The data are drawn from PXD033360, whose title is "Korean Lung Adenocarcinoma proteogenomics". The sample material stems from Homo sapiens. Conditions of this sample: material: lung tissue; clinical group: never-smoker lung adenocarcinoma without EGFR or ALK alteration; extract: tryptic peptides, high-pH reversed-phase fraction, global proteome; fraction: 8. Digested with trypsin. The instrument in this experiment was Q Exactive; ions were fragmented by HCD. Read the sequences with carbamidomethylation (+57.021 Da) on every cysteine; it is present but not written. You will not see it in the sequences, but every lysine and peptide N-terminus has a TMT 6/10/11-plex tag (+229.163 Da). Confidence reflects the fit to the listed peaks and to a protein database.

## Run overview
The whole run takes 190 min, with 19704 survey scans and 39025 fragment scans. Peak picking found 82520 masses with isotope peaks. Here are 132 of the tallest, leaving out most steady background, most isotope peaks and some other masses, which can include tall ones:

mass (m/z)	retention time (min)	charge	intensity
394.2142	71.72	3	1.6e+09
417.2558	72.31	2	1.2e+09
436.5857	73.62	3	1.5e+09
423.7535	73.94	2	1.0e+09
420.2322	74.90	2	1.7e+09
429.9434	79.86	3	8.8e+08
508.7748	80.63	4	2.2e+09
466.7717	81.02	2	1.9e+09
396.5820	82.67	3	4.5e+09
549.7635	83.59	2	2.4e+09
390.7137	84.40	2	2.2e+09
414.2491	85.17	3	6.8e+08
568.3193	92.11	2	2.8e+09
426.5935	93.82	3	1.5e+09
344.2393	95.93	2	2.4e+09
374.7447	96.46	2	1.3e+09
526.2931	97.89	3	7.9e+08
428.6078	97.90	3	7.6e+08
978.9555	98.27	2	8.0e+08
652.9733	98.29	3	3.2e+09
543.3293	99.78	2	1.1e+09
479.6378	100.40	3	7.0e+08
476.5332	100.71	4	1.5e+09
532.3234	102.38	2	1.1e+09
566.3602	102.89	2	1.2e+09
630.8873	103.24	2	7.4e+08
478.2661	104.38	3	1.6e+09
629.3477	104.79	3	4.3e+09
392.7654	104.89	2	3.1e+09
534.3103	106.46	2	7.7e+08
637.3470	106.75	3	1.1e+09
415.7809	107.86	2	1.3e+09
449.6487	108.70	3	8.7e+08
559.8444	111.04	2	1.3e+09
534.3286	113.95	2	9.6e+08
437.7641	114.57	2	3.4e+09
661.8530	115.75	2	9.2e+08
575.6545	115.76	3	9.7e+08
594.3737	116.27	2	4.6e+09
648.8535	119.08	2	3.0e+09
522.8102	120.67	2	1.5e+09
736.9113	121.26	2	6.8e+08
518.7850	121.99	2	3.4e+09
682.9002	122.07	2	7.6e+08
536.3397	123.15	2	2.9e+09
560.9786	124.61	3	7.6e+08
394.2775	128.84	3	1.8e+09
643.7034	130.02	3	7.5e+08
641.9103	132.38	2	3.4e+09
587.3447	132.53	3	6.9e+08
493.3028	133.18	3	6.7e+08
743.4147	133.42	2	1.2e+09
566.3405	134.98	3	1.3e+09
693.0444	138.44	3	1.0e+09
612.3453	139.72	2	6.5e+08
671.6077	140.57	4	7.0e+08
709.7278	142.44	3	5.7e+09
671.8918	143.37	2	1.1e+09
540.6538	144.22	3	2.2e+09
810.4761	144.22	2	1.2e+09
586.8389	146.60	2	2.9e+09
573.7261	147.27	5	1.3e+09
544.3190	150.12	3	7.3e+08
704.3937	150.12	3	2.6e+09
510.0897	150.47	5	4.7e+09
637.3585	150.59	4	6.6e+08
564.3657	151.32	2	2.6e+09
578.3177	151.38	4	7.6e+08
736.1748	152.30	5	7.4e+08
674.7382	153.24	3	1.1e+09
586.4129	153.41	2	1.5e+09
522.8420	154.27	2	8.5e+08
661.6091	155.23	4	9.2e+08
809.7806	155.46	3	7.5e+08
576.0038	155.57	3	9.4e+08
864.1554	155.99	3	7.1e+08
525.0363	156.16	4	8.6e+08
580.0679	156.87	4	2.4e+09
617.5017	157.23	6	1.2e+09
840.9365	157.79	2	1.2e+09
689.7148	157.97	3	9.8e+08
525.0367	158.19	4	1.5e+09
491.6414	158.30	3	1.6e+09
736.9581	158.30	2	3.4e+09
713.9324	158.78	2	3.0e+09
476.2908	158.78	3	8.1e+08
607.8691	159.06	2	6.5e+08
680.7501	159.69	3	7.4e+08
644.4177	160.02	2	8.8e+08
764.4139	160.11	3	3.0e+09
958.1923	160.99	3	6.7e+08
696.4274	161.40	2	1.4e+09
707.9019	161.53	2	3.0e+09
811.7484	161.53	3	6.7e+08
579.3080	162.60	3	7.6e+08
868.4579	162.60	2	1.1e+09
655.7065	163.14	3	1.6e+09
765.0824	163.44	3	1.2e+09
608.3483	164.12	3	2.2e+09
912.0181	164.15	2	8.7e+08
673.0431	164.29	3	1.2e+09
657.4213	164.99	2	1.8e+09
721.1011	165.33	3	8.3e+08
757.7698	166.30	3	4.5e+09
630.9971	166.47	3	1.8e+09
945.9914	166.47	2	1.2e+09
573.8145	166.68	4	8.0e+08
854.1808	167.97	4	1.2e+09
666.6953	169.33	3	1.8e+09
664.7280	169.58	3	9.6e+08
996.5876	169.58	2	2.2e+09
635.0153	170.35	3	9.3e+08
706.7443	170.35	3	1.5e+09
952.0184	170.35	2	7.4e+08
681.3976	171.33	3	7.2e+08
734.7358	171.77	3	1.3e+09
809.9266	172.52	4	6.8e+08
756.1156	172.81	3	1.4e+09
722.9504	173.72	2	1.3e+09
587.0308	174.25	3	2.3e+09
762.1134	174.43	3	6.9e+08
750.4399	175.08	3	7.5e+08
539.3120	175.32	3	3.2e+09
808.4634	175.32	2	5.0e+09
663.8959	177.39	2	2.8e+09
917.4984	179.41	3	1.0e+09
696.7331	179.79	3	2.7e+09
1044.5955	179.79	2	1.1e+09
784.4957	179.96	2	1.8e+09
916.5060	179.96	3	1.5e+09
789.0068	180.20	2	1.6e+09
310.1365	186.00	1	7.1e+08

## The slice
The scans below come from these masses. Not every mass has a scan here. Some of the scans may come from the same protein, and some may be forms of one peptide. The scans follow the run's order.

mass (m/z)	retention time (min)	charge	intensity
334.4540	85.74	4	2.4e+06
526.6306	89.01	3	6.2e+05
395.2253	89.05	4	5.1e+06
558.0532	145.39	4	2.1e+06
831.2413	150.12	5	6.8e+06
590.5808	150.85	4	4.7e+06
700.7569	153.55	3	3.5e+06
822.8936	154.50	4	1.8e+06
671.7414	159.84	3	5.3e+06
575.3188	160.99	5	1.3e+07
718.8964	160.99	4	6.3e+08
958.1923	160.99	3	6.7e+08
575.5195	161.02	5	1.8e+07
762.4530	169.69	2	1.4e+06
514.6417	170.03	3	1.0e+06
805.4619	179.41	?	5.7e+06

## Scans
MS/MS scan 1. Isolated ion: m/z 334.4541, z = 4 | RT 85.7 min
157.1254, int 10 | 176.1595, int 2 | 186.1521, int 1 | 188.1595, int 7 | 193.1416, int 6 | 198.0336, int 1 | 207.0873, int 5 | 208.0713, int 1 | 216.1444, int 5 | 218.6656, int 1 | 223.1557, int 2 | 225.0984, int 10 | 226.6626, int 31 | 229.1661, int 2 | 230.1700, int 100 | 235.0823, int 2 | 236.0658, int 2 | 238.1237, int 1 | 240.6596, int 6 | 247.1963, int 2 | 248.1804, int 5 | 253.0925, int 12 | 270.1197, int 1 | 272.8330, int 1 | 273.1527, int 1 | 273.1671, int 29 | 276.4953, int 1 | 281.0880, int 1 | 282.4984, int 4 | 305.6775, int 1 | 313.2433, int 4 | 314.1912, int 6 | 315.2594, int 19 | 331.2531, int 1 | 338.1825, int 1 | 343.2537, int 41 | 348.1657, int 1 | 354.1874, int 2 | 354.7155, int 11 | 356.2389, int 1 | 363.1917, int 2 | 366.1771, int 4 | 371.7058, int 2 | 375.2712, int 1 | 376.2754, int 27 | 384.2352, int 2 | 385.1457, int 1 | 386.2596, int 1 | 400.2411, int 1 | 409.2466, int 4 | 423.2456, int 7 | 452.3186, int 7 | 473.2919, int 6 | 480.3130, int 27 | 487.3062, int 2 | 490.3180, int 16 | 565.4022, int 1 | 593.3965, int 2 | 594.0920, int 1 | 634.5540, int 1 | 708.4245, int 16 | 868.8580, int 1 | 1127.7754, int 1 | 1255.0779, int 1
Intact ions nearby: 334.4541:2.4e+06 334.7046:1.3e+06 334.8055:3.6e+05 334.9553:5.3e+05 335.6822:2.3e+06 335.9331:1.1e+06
Matches:
1. LHLDHNK: 0.60
2. LHIDHNK: 0.35
These differ only by I and L, which have the same mass.
From: Biglycan (BGN, P21810) (or a close relative)
What each peak is under the best match: int(DH-CO) at 225.10 | intact tag at 230.17 | b2 2+ at 240.66 | int(DH) at 253.09 | b5 3+ at 282.50 | y3-NH3 2+ at 305.68 | y3 2+ at 314.19 | a1 at 315.26 | b1 at 343.25 | b4 2+ at 354.72 | y4-NH3 2+ at 363.19 | int(HLD) at 366.18 | y4 2+ at 371.71 | y1 at 376.28 | b5 2+ at 423.25 | a2 at 452.32 | y2-NH3 at 473.29 | b2 at 480.31 | y2 at 490.32 | a3 at 565.40 | b3 at 593.40 | b4 at 708.42

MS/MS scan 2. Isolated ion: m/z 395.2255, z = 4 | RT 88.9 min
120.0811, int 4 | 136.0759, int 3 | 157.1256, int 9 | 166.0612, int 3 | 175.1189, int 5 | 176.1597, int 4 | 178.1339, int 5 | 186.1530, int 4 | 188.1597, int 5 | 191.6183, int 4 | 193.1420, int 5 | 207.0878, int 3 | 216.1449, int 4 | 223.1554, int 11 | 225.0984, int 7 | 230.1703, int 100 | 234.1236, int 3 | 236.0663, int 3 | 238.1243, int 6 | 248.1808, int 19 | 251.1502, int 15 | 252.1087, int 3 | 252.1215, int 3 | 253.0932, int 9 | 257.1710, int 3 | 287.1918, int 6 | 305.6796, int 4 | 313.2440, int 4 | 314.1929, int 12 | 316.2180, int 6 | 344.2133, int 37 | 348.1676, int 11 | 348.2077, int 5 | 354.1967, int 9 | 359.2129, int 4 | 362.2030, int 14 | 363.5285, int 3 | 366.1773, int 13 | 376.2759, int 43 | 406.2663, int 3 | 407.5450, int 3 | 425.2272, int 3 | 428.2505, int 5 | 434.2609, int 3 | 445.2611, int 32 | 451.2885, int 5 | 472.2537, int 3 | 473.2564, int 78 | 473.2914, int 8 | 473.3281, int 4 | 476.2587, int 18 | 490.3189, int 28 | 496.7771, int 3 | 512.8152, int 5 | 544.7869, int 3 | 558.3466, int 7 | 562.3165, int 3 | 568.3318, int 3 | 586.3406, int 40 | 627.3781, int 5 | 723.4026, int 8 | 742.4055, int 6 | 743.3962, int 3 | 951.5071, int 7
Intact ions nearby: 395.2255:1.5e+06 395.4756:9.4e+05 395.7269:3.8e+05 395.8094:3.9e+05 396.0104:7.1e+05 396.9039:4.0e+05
Matches:
1. NELHLDHNK: 0.99
From: Biglycan (BGN, P21810)
What each peak is: int(LH-CO) at 223.16 | int(DH-CO) at 225.10 | intact tag at 230.17 | int(LH) at 251.15 | int(HN) at 252.11 | int(DH) at 253.09 | y3-NH3 2+ at 305.68 | y3 2+ at 314.19 | a1 at 316.22 | b1 at 344.21 | b4 2+ at 362.20 | b7 3+ at 363.53 | int(HLD) at 366.18 | y1 at 376.28 | y5 2+ at 428.25 | a2 at 445.26 | b2 at 473.26 | y2-NH3 at 473.29 | b6 2+ at 476.26 | y2 at 490.32 | y6 2+ at 496.78 | b7 2+ at 544.79 | a3 at 558.35 | b3-H2O at 568.33 | b3 at 586.34 | y3 at 627.38 | b4 at 723.40 | y4 at 742.41 | b6 at 951.51

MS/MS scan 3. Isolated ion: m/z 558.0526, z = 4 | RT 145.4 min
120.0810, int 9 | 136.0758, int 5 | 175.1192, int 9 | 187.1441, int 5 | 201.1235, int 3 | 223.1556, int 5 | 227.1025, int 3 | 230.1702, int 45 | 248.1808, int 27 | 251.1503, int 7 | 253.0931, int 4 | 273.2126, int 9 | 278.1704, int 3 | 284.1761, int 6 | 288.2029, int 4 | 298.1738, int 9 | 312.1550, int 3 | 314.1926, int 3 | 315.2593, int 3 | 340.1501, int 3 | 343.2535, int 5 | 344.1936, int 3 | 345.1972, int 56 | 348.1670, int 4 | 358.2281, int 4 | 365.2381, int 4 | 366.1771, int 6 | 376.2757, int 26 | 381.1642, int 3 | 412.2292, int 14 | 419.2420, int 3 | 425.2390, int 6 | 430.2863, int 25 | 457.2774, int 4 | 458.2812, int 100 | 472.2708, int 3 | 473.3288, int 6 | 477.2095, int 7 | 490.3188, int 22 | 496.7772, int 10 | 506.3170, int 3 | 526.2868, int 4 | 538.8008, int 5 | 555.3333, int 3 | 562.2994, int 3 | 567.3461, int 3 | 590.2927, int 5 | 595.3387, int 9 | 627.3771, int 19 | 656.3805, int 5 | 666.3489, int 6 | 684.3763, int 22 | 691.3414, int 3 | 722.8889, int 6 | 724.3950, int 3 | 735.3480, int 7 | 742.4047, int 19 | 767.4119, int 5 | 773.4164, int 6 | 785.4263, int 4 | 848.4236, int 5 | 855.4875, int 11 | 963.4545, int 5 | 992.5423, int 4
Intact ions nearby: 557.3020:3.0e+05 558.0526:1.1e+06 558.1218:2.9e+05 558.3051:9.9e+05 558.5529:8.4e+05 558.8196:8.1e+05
Relative to scan 2, the neutral mass is about 651.31 Da heavier. Recurring here: scan 2's y1, y2, y3, y3 2+, y4 and y6 2+.
Matches:
1. DLPETLN(-nh3)ELHLDHNK: 0.70
From: Biglycan (BGN, P21810), if the peptide is right
What each peak is: int(LH-CO) at 223.16 | int(PE) at 227.10 | intact tag at 230.17 | int(LH) at 251.15 | int(DH) at 253.09 | int(TLN(-nh3)) at 312.16 | y3 2+ at 314.19 | int(LN(-nh3)E) at 340.15 | b1 at 345.20 | int(HLD) at 366.18 | y1 at 376.28 | y8 3+ at 412.23 | y5-H2O 2+ at 419.24 | a2 at 430.29 | b2 at 458.28 | int(N(-nh3)ELH) at 477.21 | y2 at 490.32 | y6 2+ at 496.78 | b3 at 555.33 | y3 at 627.38 | a4 at 656.38 | y9 2+ at 666.35 | b4 at 684.38 | y10 2+ at 722.89 | y4-H2O at 724.40 | y4 at 742.40 | b5-H2O at 767.41 | y11 2+ at 773.42 | b5 at 785.43 | y5 at 855.49 | y6 at 992.54

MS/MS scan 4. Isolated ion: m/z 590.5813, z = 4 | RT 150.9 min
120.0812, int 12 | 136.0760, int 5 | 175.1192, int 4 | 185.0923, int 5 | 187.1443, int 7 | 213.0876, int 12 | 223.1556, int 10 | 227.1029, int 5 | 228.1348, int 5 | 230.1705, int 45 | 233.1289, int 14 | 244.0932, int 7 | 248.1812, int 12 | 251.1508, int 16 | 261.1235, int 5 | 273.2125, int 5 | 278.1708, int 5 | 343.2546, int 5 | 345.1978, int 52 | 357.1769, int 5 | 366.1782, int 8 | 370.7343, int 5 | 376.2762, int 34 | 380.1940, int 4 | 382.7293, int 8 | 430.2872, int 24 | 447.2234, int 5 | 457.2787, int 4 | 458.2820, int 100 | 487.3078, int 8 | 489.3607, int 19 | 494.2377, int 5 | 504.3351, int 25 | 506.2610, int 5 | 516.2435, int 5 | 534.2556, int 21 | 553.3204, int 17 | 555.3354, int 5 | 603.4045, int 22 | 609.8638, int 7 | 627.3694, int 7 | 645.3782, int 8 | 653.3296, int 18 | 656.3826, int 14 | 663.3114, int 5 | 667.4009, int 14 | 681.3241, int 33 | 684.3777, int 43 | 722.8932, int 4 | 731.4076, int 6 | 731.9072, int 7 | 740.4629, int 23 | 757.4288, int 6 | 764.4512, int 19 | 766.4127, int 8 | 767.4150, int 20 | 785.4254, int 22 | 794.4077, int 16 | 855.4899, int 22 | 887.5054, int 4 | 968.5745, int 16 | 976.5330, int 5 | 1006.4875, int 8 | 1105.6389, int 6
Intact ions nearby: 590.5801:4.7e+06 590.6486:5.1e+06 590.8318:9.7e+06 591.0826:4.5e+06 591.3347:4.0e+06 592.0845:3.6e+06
Matches:
1. DLPETLNELHLDHNKI: 0.99
From: Biglycan (BGN, P21810)
What each peak is: int(LH-CO) at 223.16 | int(PE) at 227.10 | int(LN) at 228.13 | intact tag at 230.17 | int(NE) at 244.09 | int(LH) at 251.15 | b1 at 345.20 | int(LNE) at 357.18 | int(HLD) at 366.18 | y4 2+ at 370.73 | int(ELH) at 380.19 | a2 at 430.29 | b2 at 458.28 | y2 at 489.36 | int(NELH) at 494.24 | y7 2+ at 553.32 | b3 at 555.34 | y3 at 603.40 | y8 2+ at 609.86 | a4 at 656.38 | b4 at 684.38 | y10-NH3 2+ at 722.89 | y10 2+ at 731.41 | y10 2+ 13C at 731.91 | y4 at 740.46 | a5 at 757.43 | b5-H2O at 767.42 | b5 at 785.43 | y5 at 855.49 | y6 at 968.57 | y7 at 1105.64

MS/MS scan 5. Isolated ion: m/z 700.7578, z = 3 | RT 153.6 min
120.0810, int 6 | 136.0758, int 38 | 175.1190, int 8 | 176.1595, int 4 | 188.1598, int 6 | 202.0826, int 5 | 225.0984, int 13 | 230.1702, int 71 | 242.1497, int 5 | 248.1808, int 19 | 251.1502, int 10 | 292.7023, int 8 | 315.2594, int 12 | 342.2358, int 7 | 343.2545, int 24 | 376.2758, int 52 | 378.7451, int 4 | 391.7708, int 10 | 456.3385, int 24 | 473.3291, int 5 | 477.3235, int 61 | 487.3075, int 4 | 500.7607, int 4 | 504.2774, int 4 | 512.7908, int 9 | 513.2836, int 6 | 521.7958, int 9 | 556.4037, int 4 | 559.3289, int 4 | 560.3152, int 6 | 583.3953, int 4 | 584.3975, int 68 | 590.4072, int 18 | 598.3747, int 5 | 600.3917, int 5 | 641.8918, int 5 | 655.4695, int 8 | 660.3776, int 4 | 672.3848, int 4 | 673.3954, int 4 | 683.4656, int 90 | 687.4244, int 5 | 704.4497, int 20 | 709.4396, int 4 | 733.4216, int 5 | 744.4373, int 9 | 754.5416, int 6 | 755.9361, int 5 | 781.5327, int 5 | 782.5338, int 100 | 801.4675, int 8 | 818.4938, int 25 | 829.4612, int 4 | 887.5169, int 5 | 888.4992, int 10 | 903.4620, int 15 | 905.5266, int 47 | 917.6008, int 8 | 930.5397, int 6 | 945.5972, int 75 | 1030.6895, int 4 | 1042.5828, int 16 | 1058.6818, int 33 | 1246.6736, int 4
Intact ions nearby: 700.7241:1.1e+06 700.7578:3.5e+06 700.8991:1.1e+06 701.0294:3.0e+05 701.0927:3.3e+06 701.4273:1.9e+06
Matches:
1. LLQVVYLHSNNITK: 0.99
From: Biglycan (BGN, P21810)
What each peak is: imm Y at 136.08 | int(SN) at 202.08 | int(HS) at 225.10 | intact tag at 230.17 | int(LQ) at 242.15 | int(LH) at 251.15 | a1 at 315.26 | b1 at 343.25 | y1 at 376.28 | b2 at 456.34 | y2 at 477.32 | y7-H2O 2+ at 512.79 | y7-NH3 2+ at 513.28 | y7 2+ at 521.80 | a3 at 556.40 | b3 at 584.40 | y3 at 590.41 | b8 2+ at 598.37 | b9 2+ at 641.89 | a4 at 655.47 | b4 at 683.47 | y4-NH3 at 687.42 | y4 at 704.45 | a5 at 754.54 | b11 2+ at 755.94 | b5 at 782.53 | y5-NH3 at 801.47 | y5 at 818.49 | y6-H2O at 887.52 | y6-NH3 at 888.50 | y6 at 905.53 | a6 at 917.60 | b6 at 945.60 | a7 at 1030.69 | y7 at 1042.58 | b7 at 1058.68

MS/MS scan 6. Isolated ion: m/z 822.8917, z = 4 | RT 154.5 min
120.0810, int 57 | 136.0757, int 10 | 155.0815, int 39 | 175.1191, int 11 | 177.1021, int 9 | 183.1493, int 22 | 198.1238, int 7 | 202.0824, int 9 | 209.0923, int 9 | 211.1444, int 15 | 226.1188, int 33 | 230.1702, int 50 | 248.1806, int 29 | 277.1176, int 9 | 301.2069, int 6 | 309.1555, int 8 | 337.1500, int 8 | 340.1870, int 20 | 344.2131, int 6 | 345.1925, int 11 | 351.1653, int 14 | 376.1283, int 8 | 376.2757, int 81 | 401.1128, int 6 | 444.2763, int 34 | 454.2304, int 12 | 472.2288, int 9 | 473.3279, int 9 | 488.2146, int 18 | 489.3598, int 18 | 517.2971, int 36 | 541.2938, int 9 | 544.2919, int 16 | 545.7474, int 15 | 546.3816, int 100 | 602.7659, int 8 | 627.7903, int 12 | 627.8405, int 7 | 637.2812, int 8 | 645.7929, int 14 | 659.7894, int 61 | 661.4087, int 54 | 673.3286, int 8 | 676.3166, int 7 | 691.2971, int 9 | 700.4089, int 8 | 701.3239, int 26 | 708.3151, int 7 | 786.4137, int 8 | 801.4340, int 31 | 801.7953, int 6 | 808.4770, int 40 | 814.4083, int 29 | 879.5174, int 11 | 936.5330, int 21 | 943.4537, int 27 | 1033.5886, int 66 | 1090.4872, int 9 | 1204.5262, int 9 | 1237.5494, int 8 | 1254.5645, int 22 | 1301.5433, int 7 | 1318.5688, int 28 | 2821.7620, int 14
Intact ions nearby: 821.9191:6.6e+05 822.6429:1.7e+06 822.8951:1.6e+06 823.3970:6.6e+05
Matches:
1. NM(ox)NCIEM(ox)GGNPLENSGFEPGAFDGLK: 0.90
From: Biglycan (BGN, P21810)
What each peak is: imm F at 120.08 | int(PGA) at 226.12 | intact tag at 230.17 | int(PLE) at 340.19 | b1 at 344.21 | int(M(ox)GGN) at 376.13 | y1 at 376.28 | int(NPLE) at 454.23 | int(PGAFD) at 488.21 | y2 at 489.36 | y8 2+ at 517.30 | b3-CH4SO at 541.29 | y3 at 546.38 | y4 at 661.41 | b4-CH4SO at 701.32 | y5 at 808.48 | b5-CH4SO at 814.41 | y6 at 879.52 | y7 at 936.53 | b6-CH4SO at 943.45 | y8 at 1033.59 | b7-CH4SO at 1090.49 | b9-CH4SO at 1204.53 | b10-CH4SO at 1318.57

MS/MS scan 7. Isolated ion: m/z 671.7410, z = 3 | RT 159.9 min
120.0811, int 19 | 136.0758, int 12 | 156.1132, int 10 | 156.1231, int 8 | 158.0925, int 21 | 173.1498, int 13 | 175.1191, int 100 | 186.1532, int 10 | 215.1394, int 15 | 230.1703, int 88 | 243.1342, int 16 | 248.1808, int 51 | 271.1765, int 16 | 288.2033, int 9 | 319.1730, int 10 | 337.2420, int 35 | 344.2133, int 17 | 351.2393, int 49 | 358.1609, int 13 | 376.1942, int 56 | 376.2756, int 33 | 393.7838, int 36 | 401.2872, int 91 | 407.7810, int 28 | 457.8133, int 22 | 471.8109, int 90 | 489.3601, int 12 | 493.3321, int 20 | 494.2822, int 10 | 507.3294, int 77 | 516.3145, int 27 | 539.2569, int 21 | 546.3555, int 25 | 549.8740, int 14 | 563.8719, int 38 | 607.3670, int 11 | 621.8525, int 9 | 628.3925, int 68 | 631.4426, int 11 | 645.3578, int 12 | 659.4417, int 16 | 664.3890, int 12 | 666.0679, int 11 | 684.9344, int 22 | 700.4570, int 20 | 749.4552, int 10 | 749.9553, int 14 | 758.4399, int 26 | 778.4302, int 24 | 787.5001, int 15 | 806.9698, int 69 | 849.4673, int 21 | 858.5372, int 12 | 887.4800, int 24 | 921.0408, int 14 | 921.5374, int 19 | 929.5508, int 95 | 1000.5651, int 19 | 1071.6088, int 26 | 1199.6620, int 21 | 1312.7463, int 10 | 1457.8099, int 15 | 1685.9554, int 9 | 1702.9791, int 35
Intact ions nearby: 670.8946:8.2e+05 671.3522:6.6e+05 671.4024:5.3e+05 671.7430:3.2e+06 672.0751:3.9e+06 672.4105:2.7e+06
Matches:
1. NKIQAIELEDLLR: 0.99
From: Biglycan (BGN, P21810)
What each peak is: y1-NH3 at 158.09 | y1 at 175.12 | int(IE-CO) at 215.14 | intact tag at 230.17 | int(IE) at 243.13 | y2-NH3 at 271.18 | y2 at 288.20 | b1 at 344.21 | b2 2+ at 351.24 | int(LED) at 358.16 | y3 at 401.29 | b3 2+ at 407.78 | b4 2+ at 471.81 | b5 2+ at 507.33 | y4 at 516.31 | b6 2+ at 563.87 | b7 2+ at 628.39 | y5 at 645.36 | p-NH3 3+ at 666.07 | b8 2+ at 684.93 | b9 2+ at 749.46 | b9 2+ 13C at 749.96 | y6 at 758.44 | b10 2+ at 806.97 | y7 at 887.48 | y8 at 1000.57 | y9 at 1071.61 | y10 at 1199.66 | y11 at 1312.75

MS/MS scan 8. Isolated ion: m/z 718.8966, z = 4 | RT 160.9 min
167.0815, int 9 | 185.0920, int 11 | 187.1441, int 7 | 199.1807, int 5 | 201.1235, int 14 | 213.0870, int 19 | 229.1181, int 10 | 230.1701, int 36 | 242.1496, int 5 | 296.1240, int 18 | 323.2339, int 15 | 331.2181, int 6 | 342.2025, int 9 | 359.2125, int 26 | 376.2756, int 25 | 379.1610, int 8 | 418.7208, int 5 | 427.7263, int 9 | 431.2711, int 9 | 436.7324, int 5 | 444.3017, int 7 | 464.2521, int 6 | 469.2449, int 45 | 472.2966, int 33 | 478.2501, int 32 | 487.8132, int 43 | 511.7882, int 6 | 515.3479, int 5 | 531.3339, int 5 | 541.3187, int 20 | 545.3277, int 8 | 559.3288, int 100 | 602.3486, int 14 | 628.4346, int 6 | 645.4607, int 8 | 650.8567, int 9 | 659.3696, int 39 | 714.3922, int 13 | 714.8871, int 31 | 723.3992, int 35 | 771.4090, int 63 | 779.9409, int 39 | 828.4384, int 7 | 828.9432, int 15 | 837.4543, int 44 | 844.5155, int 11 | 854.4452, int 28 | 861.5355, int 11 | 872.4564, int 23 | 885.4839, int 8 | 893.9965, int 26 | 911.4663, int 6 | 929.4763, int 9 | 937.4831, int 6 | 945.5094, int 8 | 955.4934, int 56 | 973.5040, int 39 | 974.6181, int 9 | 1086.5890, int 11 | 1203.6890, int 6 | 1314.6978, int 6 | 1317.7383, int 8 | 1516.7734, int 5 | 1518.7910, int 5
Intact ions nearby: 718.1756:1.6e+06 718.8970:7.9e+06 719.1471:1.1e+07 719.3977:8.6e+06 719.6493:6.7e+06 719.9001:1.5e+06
Matches:
1. EISPDTTLLDLQNNDISELRK: 0.99
From: Biglycan (BGN, P21810)
What each peak is: int(SP-H2O) at 167.08 | int(SP) at 185.09 | int(IS) at 201.12 | int(PD) at 213.09 | int(LD) at 229.12 | intact tag at 230.17 | int(LQ) at 242.15 | y3 2+ at 323.23 | a1 at 331.22 | int(LLD) at 342.20 | b1 at 359.21 | y1 at 376.28 | y5 2+ at 431.27 | a2 at 444.30 | b2 at 472.30 | y6 2+ at 487.81 | y2-NH3 at 515.35 | a3 at 531.33 | b3-H2O at 541.32 | y7 2+ at 545.33 | b3 at 559.33 | y8 2+ at 602.35 | y3-NH3 at 628.43 | y3 at 645.46 | y9-NH3 2+ at 650.86 | y9 2+ at 659.37 | p-H2O 4+ at 714.39 | y10-NH3 2+ at 714.89 | y10 2+ at 723.40 | b5 at 771.41 | y11 2+ at 779.94 | y12-NH3 2+ at 828.94 | y12 2+ at 837.45 | y5-NH3 at 844.52 | b6-H2O at 854.45 | y5 at 861.54 | b6 at 872.46 | y13-NH3 2+ at 885.48 | y13 2+ at 894.00 | a7 at 945.51 | b7-H2O at 955.49 | b7 at 973.50 | y6 at 974.62 | b8 at 1086.59 | y8 at 1203.69 | b10 at 1314.70 | y9 at 1317.74

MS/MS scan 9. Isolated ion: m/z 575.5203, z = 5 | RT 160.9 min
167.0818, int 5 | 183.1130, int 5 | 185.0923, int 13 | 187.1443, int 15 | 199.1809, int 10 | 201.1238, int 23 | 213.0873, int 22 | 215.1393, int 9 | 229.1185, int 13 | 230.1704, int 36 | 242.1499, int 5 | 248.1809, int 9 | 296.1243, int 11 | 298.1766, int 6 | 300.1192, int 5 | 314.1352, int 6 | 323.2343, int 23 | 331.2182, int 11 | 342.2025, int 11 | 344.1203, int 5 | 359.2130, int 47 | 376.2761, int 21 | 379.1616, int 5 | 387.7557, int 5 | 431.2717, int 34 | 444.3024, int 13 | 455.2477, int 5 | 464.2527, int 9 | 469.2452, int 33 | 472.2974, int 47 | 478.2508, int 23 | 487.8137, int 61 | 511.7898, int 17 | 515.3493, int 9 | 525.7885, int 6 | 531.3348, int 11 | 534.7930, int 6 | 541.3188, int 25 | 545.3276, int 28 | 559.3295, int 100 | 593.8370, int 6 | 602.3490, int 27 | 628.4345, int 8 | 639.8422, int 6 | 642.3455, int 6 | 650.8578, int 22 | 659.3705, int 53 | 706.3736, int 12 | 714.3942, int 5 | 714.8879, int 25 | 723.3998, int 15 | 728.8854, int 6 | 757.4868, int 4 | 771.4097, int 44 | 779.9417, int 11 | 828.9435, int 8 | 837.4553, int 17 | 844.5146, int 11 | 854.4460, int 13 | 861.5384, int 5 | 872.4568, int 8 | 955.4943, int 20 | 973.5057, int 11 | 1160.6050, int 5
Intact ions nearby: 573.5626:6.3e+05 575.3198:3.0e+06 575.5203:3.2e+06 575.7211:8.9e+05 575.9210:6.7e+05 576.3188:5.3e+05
Matches:
1. EISPDTTLLDLQNNDISELRK via the M+1 peak: 0.99
From: Biglycan (BGN, P21810)
What each peak is: int(SP-H2O) at 167.08 | int(IS-H2O) at 183.11 | int(SP) at 185.09 | int(TL-CO) at 187.14 | int(IS) at 201.12 | int(PD) at 213.09 | int(TL) at 215.14 | int(LD) at 229.12 | intact tag at 230.17 | int(LQ) at 242.15 | int(PDT-H2O) at 296.12 | int(ISP) at 298.18 | int(SPD) at 300.12 | int(PDT) at 314.14 | y3 2+ at 323.23 | a1 at 331.22 | int(LLD) at 342.20 | int(NND) at 344.12 | b1 at 359.21 | y1 at 376.28 | y4 2+ at 387.76 | y5 2+ at 431.27 | a2 at 444.30 | b2 at 472.30 | y6 2+ at 487.81 | y2-NH3 at 515.35 | a3 at 531.33 | b3-H2O at 541.32 | y7 2+ at 545.33 | b3 at 559.33 | y8-NH3 2+ at 593.84 | y8 2+ at 602.35 | y3-NH3 at 628.43 | y9-NH3 2+ at 650.86 | y9 2+ at 659.37 | y10-H2O 2+ at 714.39 | y10-NH3 2+ at 714.89 | y10 2+ at 723.40 | b5 at 771.41 | y11 2+ at 779.94 | y12-NH3 2+ at 828.94 | y12 2+ at 837.46 | y5-NH3 at 844.51 | b6-H2O at 854.45 | y5 at 861.54 | b6 at 872.46 | b7-H2O at 955.49 | b7 at 973.51

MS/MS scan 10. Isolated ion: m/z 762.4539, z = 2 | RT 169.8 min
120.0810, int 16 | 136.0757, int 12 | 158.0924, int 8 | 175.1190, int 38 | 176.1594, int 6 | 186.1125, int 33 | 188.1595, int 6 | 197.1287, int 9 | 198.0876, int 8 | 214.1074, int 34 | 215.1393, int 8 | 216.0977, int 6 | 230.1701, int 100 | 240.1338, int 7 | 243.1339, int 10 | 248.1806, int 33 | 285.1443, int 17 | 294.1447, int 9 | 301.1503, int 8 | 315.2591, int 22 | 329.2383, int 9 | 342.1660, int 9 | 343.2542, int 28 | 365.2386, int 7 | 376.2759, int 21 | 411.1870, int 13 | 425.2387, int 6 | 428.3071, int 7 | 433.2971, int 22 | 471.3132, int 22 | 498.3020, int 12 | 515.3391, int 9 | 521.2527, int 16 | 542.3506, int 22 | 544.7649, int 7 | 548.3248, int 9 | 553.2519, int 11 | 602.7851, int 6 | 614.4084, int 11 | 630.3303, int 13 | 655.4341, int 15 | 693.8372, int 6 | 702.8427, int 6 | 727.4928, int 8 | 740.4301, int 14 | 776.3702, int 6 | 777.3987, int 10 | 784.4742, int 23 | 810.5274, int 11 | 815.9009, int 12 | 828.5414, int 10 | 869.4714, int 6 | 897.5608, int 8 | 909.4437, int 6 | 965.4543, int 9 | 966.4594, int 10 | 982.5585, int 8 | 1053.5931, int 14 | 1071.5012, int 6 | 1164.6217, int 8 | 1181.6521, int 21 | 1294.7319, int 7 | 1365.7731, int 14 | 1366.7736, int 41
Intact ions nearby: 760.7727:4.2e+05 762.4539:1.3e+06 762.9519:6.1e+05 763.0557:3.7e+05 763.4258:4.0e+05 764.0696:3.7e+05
Matches:
1. IQAIELED(-h2o)LLR: 0.80
From: Biglycan (BGN, P21810), if the peptide is right
What each peak is: y1-NH3 at 158.09 | y1 at 175.12 | intact tag at 230.17 | a1 at 315.26 | b1 at 343.25 | b2 at 471.31 | y4 at 498.30 | b3 at 542.35 | b4 at 655.43 | y6 at 740.43 | b5 at 784.47 | y7 at 869.47 | b6 at 897.56 | y8 at 982.56 | y9 at 1053.59 | y10-NH3 at 1164.62 | y10 at 1181.65

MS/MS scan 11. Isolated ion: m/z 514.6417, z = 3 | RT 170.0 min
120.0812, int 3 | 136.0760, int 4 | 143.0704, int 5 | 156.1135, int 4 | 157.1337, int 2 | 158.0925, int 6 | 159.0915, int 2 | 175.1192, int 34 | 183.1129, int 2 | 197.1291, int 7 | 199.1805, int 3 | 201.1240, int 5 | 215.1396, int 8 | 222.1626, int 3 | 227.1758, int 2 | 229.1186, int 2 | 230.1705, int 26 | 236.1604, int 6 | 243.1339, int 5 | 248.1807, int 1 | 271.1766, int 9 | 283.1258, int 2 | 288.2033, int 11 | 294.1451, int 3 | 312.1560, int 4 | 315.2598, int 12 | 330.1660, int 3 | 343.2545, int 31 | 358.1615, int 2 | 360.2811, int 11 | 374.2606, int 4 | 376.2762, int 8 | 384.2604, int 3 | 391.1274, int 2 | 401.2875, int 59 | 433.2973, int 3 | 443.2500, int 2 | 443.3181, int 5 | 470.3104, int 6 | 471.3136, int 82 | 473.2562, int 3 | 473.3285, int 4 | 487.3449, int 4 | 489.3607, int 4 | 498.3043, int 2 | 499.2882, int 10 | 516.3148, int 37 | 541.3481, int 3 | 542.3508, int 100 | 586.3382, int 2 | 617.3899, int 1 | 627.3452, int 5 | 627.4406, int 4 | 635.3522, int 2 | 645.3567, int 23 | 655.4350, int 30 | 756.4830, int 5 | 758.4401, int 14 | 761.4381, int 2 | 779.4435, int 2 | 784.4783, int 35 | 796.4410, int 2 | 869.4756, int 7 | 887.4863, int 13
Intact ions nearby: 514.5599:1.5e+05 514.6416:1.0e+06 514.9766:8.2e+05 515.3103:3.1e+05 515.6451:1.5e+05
Relative to scan 7, the neutral mass is about 471.30 Da lighter. Recurring here: that scan's y1, y2, y3, y4, y5, y6 and y7.
Matches:
1. IQAIELEDLLR: 0.99
From: Biglycan (BGN, P21810)
What each peak is: y1-NH3 at 158.09 | y1 at 175.12 | int(LL-CO) at 199.18 | int(DL-CO) at 201.12 | int(IE-CO) at 215.14 | int(LL) at 227.18 | int(DL) at 229.12 | intact tag at 230.17 | int(IE) at 243.13 | y2-NH3 at 271.18 | y2 at 288.20 | a1 at 315.26 | b1 at 343.25 | int(LED) at 358.16 | y3-NH3 at 384.26 | y3 at 401.29 | a2 at 443.32 | b2 at 471.31 | y4-H2O at 498.30 | y4-NH3 at 499.29 | y4 at 516.31 | b3 at 542.35 | y5-H2O at 627.35 | a4 at 627.44 | y5 at 645.36 | b4 at 655.44 | a5 at 756.48 | y6 at 758.44 | b5 at 784.48 | y7-H2O at 869.48 | y7 at 887.49

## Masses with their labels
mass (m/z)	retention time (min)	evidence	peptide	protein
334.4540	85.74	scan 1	LHLDHNK (I or L uncertain)	BGN (or a close relative)
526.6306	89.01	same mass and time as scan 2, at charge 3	NELHLDHNK	BGN
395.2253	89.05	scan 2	NELHLDHNK	BGN
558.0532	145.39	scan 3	DLPETLN(-nh3)ELHLDHNK (uncertain)	BGN, if the peptide is right
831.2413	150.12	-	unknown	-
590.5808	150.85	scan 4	DLPETLNELHLDHNKI	BGN
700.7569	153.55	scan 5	LLQVVYLHSNNITK	BGN
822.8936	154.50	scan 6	NM(ox)NCIEM(ox)GGNPLENSGFEPGAFDGLK	BGN
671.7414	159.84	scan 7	NKIQAIELEDLLR	BGN
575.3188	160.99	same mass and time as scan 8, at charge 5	EISPDTTLLDLQNNDISELRK	BGN
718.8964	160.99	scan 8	EISPDTTLLDLQNNDISELRK	BGN
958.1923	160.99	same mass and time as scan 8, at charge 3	EISPDTTLLDLQNNDISELRK	BGN
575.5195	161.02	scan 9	EISPDTTLLDLQNNDISELRK via the M+1 peak	BGN
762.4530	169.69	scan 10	IQAIELED(-h2o)LLR (uncertain)	BGN, if the peptide is right
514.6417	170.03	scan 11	IQAIELEDLLR	BGN
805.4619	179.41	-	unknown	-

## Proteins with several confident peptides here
- Scans 1, 2, 4, 5, 6, 7, 8, 9 and 11: 8 peptides of Biglycan (BGN, P21810). These scans cover residues 87-107, 184-209, 226-251 and 301-314 of its 368 residues. 1 of the peptides could also come from a close relative. Scans 3 and 10 may belong here too.